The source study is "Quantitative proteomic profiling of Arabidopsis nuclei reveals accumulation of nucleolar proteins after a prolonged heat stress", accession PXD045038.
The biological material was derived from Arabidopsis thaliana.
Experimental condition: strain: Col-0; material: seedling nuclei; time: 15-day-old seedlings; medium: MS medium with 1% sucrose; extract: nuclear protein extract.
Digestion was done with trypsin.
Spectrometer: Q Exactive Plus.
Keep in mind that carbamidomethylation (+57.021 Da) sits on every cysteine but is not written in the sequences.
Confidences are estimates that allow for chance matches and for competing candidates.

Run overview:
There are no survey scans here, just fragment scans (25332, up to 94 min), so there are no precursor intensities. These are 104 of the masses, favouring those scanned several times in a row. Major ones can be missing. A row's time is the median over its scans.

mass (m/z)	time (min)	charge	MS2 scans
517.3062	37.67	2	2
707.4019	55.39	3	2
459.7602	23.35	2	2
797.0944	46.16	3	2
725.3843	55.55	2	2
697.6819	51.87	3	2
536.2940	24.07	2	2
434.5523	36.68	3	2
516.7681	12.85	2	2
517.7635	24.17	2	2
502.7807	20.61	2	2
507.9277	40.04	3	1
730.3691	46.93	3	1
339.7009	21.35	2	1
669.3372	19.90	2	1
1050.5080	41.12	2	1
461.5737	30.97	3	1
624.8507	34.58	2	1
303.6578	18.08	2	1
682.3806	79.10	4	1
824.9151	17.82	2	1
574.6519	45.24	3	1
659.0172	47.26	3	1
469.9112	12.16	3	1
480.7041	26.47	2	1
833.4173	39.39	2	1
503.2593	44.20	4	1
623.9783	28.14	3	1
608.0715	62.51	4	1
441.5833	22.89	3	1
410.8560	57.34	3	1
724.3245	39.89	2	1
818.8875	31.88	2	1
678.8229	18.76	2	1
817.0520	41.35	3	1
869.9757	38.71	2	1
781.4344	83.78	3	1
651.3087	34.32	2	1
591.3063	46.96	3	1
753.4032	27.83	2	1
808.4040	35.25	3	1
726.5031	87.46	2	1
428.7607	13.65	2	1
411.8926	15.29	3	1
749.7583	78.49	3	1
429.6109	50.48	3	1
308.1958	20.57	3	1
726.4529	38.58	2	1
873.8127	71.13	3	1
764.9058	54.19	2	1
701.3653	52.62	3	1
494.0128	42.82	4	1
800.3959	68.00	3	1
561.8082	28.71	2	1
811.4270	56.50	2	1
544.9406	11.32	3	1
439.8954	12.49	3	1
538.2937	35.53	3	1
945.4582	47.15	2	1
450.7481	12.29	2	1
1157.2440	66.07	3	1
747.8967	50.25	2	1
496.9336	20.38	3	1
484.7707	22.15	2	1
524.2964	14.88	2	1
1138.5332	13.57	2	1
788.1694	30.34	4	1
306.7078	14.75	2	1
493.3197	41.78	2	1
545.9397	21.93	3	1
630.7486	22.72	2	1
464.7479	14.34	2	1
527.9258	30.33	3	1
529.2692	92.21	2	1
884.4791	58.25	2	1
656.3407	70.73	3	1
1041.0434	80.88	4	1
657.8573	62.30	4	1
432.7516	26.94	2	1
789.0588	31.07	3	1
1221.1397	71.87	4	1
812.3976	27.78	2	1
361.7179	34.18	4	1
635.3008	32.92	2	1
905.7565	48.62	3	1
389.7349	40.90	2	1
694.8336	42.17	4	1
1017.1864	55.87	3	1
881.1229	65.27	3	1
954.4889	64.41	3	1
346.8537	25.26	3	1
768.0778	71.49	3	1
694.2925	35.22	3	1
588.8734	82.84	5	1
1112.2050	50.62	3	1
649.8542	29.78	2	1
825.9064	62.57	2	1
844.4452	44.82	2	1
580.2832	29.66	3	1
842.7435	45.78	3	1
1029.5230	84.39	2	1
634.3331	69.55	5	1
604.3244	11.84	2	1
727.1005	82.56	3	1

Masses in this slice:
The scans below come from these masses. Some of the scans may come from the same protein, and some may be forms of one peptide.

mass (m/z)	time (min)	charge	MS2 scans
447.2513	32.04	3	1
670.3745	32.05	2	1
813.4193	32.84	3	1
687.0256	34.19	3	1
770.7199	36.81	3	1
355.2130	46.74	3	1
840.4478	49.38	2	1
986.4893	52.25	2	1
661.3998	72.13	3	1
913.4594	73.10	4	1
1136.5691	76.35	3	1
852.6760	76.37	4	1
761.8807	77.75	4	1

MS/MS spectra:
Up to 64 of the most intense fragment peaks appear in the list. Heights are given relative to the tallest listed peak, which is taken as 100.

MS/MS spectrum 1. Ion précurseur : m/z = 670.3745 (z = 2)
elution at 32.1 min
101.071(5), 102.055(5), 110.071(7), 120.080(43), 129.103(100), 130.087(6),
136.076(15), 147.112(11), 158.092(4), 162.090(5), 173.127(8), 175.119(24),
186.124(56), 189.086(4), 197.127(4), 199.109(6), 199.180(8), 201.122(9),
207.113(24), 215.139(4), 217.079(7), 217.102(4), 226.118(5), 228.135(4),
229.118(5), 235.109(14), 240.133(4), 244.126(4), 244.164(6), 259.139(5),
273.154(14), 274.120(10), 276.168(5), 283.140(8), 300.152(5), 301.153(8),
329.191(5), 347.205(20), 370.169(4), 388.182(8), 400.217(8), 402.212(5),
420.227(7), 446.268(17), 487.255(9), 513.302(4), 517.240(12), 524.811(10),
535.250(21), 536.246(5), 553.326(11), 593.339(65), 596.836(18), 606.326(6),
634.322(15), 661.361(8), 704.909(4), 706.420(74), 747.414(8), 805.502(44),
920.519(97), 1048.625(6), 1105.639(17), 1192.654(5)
Assignments: 175.119 [y1] | 276.168 [y2] | 347.205 [y3] | 446.268 [y4] | 593.339 [y5] | 706.420 [y6] | 805.502 [y7] | 920.519 [y8] | 1048.625 [y9] | 524.811 [y9 2+] | 1105.639 [y10] | 553.326 [y10 2+] | 1192.654 [y11] | 596.836 [y11 2+] | 235.109 [b2] | 420.227 [b4] | 535.250 [b5] | 634.322 [b6] | 747.414 [b7] | 158.092 [y1-NH3] | 259.139 [y2-NH3] | 329.191 [y3-H2O] | 274.120 [b3-H2O] | 402.212 [b4-H2O] | 517.240 [b5-H2O] | 207.113 [a2] | 606.326 [a6] | 661.361 [parent-H2O 2+] | 186.124 [GK internal] | 273.154 [SGK internal] | 301.153 [GKD internal] | 388.182 [SGKD internal] | 400.217 [GKDV internal] | 120.080 [imm F]
Top hit: FSGKDVIFVATR
Match confidence: high, 99%
Source protein: Small ribosomal subunit protein eS7y (RPS7B, Q9M885)

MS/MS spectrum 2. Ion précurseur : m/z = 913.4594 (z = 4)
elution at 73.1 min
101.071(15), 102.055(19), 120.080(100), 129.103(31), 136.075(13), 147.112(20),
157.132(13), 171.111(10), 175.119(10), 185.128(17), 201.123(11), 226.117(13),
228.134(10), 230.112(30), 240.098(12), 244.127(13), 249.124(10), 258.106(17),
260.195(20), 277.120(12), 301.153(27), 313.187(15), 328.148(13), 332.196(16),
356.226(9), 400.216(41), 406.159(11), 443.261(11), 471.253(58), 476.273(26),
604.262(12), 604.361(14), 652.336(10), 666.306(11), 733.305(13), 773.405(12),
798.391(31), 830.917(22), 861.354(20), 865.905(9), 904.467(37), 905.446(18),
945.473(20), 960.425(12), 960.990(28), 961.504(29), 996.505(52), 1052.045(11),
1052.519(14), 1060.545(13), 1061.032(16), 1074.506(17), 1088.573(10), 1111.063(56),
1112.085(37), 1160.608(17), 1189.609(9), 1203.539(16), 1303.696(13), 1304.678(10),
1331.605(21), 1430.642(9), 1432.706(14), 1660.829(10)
Assignments: 147.112 [y1] | 260.195 [y2] | 476.273 [y4] | 604.361 [y5] | 1088.573 [y9] | 1303.696 [y11] | 652.336 [y11 2+] | 1432.706 [y12] | 773.405 [y13 2+] | 1660.829 [y14] | 830.917 [y14 2+] | 904.467 [y15 2+] | 960.990 [y16 2+] | 996.505 [y17 2+] | 1060.545 [y18 2+] | 1111.063 [y19 2+] | 1160.608 [y20 2+] | 244.127 [b2] | 301.153 [b3] | 400.216 [b4] | 471.253 [b5] | 798.391 [b8] | 945.473 [b9] | 1074.506 [b10] | 1203.539 [b11] | 1331.605 [b12] | 666.306 [b12 2+] | 1430.642 [b13] | 865.905 [b16 2+] | 129.103 [y1-H2O] | 1052.045 [y18-NH3 2+] | 226.117 [b2-H2O] | 443.261 [a5] | 157.132 [AL-CO internal] | 171.111 [VA internal] | 185.128 [AL internal] | 201.123 [VT internal] | 228.134 [QV internal] | 230.112 [TQ internal] | 240.098 [EQ-H2O internal] | 258.106 [EQ internal] | 313.187 [QAL internal] | 328.148 [PTE internal] | 332.196 [ALF internal] | 356.226 [KGVA internal] | 406.159 [EFE internal] | 101.071 [imm Q] | 102.055 [imm E] | 120.080 [imm F]
Top hit: DKGVAPTEFEEQVTQALFDLENTNQELKSELK
Match confidence: high, 99%
Source protein: Small ribosomal subunit protein eS7y (RPS7B, Q9M885)

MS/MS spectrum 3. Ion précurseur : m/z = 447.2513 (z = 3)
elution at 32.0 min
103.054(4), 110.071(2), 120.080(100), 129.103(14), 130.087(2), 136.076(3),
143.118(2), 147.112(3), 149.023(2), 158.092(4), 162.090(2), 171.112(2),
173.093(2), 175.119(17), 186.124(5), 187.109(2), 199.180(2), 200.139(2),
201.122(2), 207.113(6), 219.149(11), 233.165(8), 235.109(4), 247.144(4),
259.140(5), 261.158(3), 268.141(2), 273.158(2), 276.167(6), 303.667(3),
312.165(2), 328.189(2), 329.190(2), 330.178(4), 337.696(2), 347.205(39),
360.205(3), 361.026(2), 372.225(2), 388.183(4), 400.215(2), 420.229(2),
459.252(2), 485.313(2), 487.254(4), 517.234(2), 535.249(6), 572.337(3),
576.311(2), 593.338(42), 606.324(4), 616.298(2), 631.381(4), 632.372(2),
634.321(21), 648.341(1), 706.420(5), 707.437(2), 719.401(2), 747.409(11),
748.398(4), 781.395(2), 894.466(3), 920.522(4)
The same neutral mass as scan 1, at another charge and at about the same time. Recurring here: scan 1's b6, b7, y1, y2, y3, y5, y6 and y8.
Assignments: 175.119 [y1] | 276.167 [y2] | 347.205 [y3] | 593.338 [y5] | 706.420 [y6] | 920.522 [y8] | 235.109 [b2] | 420.229 [b4] | 535.249 [b5] | 634.321 [b6] | 747.409 [b7] | 894.466 [b8] | 158.092 [y1-NH3] | 259.140 [y2-NH3] | 329.190 [y3-H2O] | 330.178 [y3-NH3] | 576.311 [y5-NH3] | 517.234 [b5-H2O] | 616.298 [b6-H2O] | 207.113 [a2] | 606.324 [a6] | 143.118 [VA-CO internal] | 171.112 [VA internal] | 173.093 [AT internal] | 186.124 [GK internal] | 219.149 [FV-CO internal] | 233.165 [IF-CO internal] | 247.144 [FV internal] | 261.158 [IF internal] | 273.158 [SGK internal] | 328.189 [DVI internal] | 388.183 [SGKD internal] | 120.080 [imm F]
Top hit: FSGKDVIFVATR
Match confidence: high, 99%
Source protein: Small ribosomal subunit protein eS7y (RPS7B, Q9M885)

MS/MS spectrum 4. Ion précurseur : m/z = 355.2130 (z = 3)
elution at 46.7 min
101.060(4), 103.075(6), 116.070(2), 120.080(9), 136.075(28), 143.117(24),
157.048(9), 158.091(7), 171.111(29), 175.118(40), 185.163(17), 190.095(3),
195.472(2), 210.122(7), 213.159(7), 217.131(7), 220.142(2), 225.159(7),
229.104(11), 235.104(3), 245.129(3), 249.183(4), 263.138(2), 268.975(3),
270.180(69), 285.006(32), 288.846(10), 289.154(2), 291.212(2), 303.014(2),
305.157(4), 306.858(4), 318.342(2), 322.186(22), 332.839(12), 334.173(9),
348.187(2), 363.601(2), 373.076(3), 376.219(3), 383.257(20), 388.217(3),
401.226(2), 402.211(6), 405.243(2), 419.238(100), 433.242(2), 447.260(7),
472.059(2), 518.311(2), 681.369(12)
Assignments: 175.118 [y1] | 322.186 [y2] | 419.238 [y3] | 210.122 [y3 2+] | 518.311 [y4] | 681.369 [y5] | 447.260 [y7 2+] | 171.111 [b2] | 270.180 [b3] | 383.257 [b4] | 158.091 [y1-NH3] | 305.157 [y2-NH3] | 401.226 [y3-H2O] | 402.211 [y3-NH3] | 143.117 [a2] | 185.163 [VI-CO internal] | 213.159 [VI internal] | 217.131 [PF-CO internal] | 245.129 [PF internal] | 263.138 [YV internal] | 376.219 [VIY internal] | 120.080 [imm F] | 136.075 [imm Y]
Top hit: AVVIYVPFR
Match confidence: high, 99%
Source protein: Small ribosomal subunit protein eS7y (RPS7B, Q9M885) (or a close relative)

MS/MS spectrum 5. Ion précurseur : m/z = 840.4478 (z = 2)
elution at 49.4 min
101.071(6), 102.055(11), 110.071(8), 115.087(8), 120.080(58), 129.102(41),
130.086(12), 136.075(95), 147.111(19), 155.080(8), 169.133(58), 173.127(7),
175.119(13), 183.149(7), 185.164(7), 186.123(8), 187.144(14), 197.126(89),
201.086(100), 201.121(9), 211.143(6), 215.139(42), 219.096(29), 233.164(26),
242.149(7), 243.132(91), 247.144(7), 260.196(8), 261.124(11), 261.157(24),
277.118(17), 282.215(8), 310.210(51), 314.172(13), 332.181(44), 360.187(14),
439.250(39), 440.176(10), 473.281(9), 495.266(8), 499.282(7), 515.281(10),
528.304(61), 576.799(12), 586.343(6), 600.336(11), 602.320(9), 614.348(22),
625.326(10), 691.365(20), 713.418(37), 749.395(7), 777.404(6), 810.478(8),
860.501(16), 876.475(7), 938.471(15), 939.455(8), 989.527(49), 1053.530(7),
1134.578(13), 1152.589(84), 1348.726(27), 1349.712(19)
Assignments: 219.096 [y2] | 332.181 [y3] | 528.304 [y5] | 691.365 [y6] | 215.139 [b2] | 515.281 [b5] | 614.348 [b6] | 713.418 [b7] | 989.527 [b9] | 495.266 [b9 2+] | 1152.589 [b10] | 576.799 [b10 2+] | 625.326 [b11 2+] | 1348.726 [b12] | 201.086 [y2-H2O] | 314.172 [y3-H2O] | 197.126 [b2-H2O] | 1134.578 [b10-H2O] | 187.144 [a2] | 186.123 [GK internal] | 243.132 [IE internal] | 247.144 [VF internal] | 261.124 [YP internal] | 277.118 [FE internal] | 310.210 [PVI internal] | 102.055 [imm E] | 120.080 [imm F] | 136.075 [imm Y]
Top hit: LTGKDVVFEYPVIEA
Match confidence: high, 99%
Source protein: Small ribosomal subunit protein eS7y (RPS7B, Q9M885)

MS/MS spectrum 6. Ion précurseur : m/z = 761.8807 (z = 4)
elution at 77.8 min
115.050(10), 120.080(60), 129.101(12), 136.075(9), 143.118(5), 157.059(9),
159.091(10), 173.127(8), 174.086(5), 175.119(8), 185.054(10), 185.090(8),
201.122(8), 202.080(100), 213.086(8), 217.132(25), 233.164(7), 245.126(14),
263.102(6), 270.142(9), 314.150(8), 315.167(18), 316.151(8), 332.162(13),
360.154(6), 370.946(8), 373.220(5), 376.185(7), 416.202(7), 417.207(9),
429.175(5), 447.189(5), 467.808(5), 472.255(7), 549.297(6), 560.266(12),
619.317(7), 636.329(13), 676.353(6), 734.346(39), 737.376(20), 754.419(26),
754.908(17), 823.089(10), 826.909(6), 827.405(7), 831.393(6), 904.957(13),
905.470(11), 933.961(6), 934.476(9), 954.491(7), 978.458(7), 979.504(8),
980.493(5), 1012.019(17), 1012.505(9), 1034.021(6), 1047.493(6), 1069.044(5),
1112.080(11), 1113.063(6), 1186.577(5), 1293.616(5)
Assignments: -
Top hit: not identified

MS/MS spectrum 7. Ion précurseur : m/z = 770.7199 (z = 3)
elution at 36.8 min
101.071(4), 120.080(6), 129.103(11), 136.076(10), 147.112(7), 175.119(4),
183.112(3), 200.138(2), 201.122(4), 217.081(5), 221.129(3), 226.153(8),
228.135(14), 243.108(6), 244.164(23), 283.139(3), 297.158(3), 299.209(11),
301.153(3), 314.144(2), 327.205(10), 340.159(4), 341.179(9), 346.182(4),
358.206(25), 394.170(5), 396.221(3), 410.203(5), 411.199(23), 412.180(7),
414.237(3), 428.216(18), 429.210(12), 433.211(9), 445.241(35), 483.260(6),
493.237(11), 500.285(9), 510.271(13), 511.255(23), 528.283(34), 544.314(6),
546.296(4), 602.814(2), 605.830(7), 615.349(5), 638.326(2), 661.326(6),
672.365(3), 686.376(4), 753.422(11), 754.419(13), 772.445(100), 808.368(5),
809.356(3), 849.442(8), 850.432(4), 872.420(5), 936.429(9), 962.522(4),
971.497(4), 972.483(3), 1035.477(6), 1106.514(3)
Assignments: 175.119 [y1] | 346.182 [y3] | 433.211 [y4] | 546.296 [y5] | 661.326 [y6] | 808.368 [y7] | 936.429 [y8] | 1035.477 [y9] | 1106.514 [y10] | 217.081 [b2] | 686.376 [b6] | 849.442 [b7] | 962.522 [b8] | 602.814 [b10 2+] | 638.326 [b11 2+] | 528.283 [y5-H2O] | 872.420 [y8-CH4SO] | 101.071 [imm Q] | 136.076 [imm Y]
Top hit: SELKDLYINQAVQM[Oxidation]DISGNR
Match confidence: high, 99%
Source protein: Small ribosomal subunit protein eS7y (RPS7B, Q9M885)

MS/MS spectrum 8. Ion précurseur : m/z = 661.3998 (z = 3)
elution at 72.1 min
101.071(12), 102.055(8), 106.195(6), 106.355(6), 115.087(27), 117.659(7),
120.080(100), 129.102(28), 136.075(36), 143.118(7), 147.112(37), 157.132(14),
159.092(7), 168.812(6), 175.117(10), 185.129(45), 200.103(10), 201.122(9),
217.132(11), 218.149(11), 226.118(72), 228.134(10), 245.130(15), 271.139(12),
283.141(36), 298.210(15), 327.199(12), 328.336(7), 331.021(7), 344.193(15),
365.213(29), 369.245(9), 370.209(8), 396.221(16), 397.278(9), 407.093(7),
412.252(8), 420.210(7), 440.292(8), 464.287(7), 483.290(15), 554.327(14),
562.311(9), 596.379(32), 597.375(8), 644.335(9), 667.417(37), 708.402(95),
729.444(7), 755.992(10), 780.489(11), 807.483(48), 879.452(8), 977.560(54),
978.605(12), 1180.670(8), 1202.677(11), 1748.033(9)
Assignments: 147.112 [y1] | 218.149 [y2] | 365.213 [y3] | 464.287 [y4] | 708.402 [y6] | 807.483 [y7] | 1202.677 [y11] | 729.444 [y14 2+] | 185.129 [b2] | 298.210 [b3] | 397.278 [b4] | 596.379 [b6] | 667.417 [b7] | 780.489 [b8] | 129.102 [y1-H2O] | 201.122 [y2-NH3] | 1748.033 [b17-NH3] | 157.132 [a2] | 200.103 [QA internal] | 217.132 [PF-CO internal] | 226.118 [PQ internal] | 228.134 [VQ internal] | 245.130 [PF internal] | 271.139 [QAA internal] | 283.141 [PQG internal] | 344.193 [VPF internal] | 370.209 [VQAA internal] | 396.221 [LPQG internal] | 412.252 [AIVQ internal] | 101.071 [imm Q] | 120.080 [imm F]
Top hit: IAIVQAALPQGIVPFVFAK
Match confidence: high, 99%
Source protein: Auxin efflux carrier component 4 (PIN4, Q8RWZ6) (or a close relative)

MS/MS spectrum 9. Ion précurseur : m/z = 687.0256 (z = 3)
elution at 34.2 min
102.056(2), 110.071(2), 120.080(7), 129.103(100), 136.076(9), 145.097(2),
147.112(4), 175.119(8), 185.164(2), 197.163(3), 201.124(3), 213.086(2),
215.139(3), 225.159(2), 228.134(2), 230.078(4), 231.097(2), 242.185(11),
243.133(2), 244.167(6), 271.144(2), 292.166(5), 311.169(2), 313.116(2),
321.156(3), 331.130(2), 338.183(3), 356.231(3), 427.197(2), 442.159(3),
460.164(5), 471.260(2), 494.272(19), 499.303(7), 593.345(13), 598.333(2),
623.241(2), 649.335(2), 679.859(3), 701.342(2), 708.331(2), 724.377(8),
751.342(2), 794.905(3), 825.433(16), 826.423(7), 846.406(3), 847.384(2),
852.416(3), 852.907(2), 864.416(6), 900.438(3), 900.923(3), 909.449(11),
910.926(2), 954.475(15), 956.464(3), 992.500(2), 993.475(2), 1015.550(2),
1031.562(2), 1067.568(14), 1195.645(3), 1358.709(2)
Assignments: 175.119 [y1] | 338.183 [y2] | 494.272 [y4] | 593.345 [y5] | 724.377 [y6] | 825.433 [y7] | 954.475 [y8] | 1067.568 [y9] | 1195.645 [y10] | 598.333 [y10 2+] | 1358.709 [y11] | 679.859 [y11 2+] | 794.905 [y13 2+] | 852.416 [y14 2+] | 909.449 [y15 2+] | 242.185 [b2] | 356.231 [b3] | 471.260 [b4] | 701.342 [b6] | 864.416 [b7] | 992.500 [b8] | 321.156 [y2-NH3] | 900.438 [y15-H2O 2+] | 900.923 [y15-NH3 2+] | 225.159 [b2-NH3] | 846.406 [b7-H2O] | 847.384 [b7-NH3] | 213.086 [TE-H2O internal] | 215.139 [LE-CO internal] | 230.078 [ND internal] | 231.097 [TE internal] | 243.133 [LE internal] | 292.166 [YK internal] | 102.056 [imm E] | 136.076 [imm Y]
Top hit: LKNDTEYKLETMVGVYR
Match confidence: high, 98%
Source protein: Small ribosomal subunit protein eS7y (RPS7B, Q9M885)

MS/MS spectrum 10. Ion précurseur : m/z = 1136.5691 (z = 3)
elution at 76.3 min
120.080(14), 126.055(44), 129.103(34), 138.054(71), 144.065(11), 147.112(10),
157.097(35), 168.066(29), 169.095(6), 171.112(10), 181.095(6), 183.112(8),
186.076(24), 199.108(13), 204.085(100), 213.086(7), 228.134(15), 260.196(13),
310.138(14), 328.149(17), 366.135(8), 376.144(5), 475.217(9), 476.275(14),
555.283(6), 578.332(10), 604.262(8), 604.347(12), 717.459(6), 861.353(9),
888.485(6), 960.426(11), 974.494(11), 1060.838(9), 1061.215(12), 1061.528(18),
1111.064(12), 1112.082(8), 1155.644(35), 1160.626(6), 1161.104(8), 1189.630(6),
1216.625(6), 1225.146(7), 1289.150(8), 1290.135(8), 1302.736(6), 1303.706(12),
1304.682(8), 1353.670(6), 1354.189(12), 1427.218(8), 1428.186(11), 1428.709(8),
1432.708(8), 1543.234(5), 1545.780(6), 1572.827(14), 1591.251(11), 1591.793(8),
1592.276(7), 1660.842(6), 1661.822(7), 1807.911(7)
Compared with scan 2, this peptide measures about 243.12 Da lighter. Shared peaks include scan 2's y1, y2, y4, y11, y12, y14, y19 2+ and y20 2+. Moved by the same mass: that scan's b4 to 157.097 (b2 here), b5 to 228.134 (b3 here), b11 to 960.426 (b9 here).
Assignments: 147.112 [y1] | 260.196 [y2] | 476.275 [y4] | 717.459 [y6] | 1189.630 [y10] | 1303.706 [y11] | 1432.708 [y12] | 1660.842 [y14] | 1807.911 [y15] | 1111.064 [y19 2+] | 1160.626 [y20 2+] | 1289.150 [y22 2+] | 1353.670 [y23 2+] | 1427.218 [y24 2+] | 157.097 [b2] | 228.134 [b3] | 555.283 [b6] | 960.426 [b9] | 129.103 [a2] | 310.138 [PTE-H2O internal] | 328.149 [PTE internal] | 475.217 [PTEF internal] | 604.262 [PTEFE internal] | 120.080 [imm F]
Top hit: GVAPTEFEEQVTQALFDLENTNQELKSELK
Match confidence: high, 99%
Source protein: Small ribosomal subunit protein eS7y (RPS7B, Q9M885)

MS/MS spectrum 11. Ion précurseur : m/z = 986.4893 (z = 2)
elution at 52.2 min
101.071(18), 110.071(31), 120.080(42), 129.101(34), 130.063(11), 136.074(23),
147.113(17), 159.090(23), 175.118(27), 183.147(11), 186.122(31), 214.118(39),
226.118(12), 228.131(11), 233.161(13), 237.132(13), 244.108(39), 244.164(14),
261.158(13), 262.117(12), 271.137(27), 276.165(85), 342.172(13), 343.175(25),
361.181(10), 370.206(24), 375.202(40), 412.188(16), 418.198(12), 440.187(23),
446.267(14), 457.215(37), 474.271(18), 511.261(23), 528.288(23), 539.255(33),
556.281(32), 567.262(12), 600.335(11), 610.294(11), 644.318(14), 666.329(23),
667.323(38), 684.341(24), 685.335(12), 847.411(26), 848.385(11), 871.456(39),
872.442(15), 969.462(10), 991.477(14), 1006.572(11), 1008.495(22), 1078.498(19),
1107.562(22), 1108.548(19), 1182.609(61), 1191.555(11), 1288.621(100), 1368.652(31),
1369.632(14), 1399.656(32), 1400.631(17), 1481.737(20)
Assignments: -
Top hit: unknown

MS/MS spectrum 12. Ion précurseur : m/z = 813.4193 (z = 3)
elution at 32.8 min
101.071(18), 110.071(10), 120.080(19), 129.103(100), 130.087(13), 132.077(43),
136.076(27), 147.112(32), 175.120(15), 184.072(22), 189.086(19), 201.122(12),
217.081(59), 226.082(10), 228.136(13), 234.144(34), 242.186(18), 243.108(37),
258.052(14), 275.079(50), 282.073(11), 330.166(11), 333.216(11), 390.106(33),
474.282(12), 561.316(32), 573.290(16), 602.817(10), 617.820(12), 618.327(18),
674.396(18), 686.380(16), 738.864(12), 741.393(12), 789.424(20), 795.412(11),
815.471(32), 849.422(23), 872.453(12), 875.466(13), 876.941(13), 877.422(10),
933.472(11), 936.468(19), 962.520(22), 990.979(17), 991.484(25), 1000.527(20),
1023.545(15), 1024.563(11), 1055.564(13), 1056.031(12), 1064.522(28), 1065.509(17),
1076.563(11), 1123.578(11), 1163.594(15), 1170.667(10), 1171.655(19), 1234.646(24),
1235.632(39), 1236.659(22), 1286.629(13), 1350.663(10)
Compared with scan 7, this peptide measures about 128.10 Da heavier. The peaks in common include scan 7's b2, b6, b7, b8 and b10 2+. Moved by the same mass: scan 7's y3 to 474.282 (y4 here), y4 to 561.316 (y5 here), y5 to 674.396 (y6 here), y6 to 789.424 (y7 here), y7 to 936.468 (y8 here).
Assignments: 147.112 [y1] | 474.282 [y4] | 561.316 [y5] | 674.396 [y6] | 789.424 [y7] | 936.468 [y8] | 1064.522 [y9] | 1163.594 [y10] | 1234.646 [y11] | 617.820 [y11 2+] | 738.864 [y13 2+] | 795.412 [y14 2+] | 876.941 [y15 2+] | 933.472 [y16 2+] | 990.979 [y17 2+] | 741.393 [y19 3+] | 217.081 [b2] | 330.166 [b3] | 573.290 [b5] | 686.380 [b6] | 849.422 [b7] | 962.520 [b8] | 1076.563 [b9] | 602.817 [b10 2+] | 129.103 [y1-H2O] | 130.087 [y1-NH3] | 1000.527 [y9-CH4SO] | 189.086 [a2] | 101.071 [imm Q] | 136.076 [imm Y] | 618.327 [y11 2+ isotope] | 991.484 [y17 2+ isotope]
Top hit: SELKDLYINQAVQM[Oxidation]DISGNRK
Match confidence: high, 99%
Source protein: Small ribosomal subunit protein eS7y (RPS7B, Q9M885)

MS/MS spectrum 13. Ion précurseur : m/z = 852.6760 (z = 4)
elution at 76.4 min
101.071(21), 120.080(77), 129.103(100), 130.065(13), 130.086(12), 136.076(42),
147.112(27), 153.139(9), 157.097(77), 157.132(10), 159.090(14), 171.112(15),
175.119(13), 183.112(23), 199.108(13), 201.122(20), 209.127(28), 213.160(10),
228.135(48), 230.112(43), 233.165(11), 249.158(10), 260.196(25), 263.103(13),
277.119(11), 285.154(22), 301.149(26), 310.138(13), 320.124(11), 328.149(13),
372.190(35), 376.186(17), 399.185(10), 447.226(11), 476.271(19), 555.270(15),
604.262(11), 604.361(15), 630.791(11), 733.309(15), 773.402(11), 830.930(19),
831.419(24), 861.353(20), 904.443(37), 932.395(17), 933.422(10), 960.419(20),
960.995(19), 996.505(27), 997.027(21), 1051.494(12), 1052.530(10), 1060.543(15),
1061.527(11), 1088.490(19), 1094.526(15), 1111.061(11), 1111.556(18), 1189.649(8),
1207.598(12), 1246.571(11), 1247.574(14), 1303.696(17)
Same neutral mass as scan 10, in a different charge state and at about the same time. The peaks in common include scan 10's b6, b9, y1, y2, y4, y10, y11 and y19 2+.
Assignments: 147.112 [y1] | 260.196 [y2] | 476.271 [y4] | 604.361 [y5] | 1189.649 [y10] | 1303.696 [y11] | 773.402 [y13 2+] | 830.930 [y14 2+] | 904.443 [y15 2+] | 960.995 [y16 2+] | 996.505 [y17 2+] | 1060.543 [y18 2+] | 1111.061 [y19 2+] | 157.097 [b2] | 228.135 [b3] | 555.270 [b6] | 960.419 [b9] | 1088.490 [b10] | 130.086 [y1-NH3] | 129.103 [a2] | 171.112 [VA internal] | 183.112 [VT-H2O internal] | 199.108 [PT internal] | 201.122 [VT internal] | 230.112 [TQ internal] | 263.103 [FD internal] | 277.119 [EF internal] | 301.149 [TQA internal] | 310.138 [PTE-H2O internal] | 328.149 [PTE internal] | 376.186 [LFD internal] | 399.185 [APTE internal] | 604.262 [PTEFE internal] | 101.071 [imm Q] | 120.080 [imm F] | 1111.556 [y19 2+ isotope]
Top hit: GVAPTEFEEQVTQALFDLENTNQELKSELK
Match confidence: high, 99%
Source protein: Small ribosomal subunit protein eS7y (RPS7B, Q9M885)

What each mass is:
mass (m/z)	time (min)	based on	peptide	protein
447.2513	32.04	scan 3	FSGKDVIFVATR	RPS7B
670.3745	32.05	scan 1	FSGKDVIFVATR	RPS7B
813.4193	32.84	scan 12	SELKDLYINQAVQM[Oxidation]DISGNRK	RPS7B
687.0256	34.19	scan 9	LKNDTEYKLETMVGVYR	RPS7B
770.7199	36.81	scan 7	SELKDLYINQAVQM[Oxidation]DISGNR	RPS7B
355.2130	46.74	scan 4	AVVIYVPFR	RPS7B (or a close relative)
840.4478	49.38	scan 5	LTGKDVVFEYPVIEA	RPS7B
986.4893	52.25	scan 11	unassigned	-
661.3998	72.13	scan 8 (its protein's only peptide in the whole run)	IAIVQAALPQGIVPFVFAK	PIN4 (or a close relative) (rests on one peptide)
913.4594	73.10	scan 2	DKGVAPTEFEEQVTQALFDLENTNQELKSELK	RPS7B
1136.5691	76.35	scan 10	GVAPTEFEEQVTQALFDLENTNQELKSELK	RPS7B
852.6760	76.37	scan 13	GVAPTEFEEQVTQALFDLENTNQELKSELK	RPS7B
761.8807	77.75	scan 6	unassigned	-

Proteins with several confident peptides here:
- Scans 1, 2, 3, 4, 5, 7, 9, 10, 12 and 13: 8 peptides of Small ribosomal subunit protein eS7y (RPS7B, Q9M885). These scans cover residues 11-68, 88-99, 159-175 and 177-191 of its 191 residues. 1 of the peptides could also come from a close relative.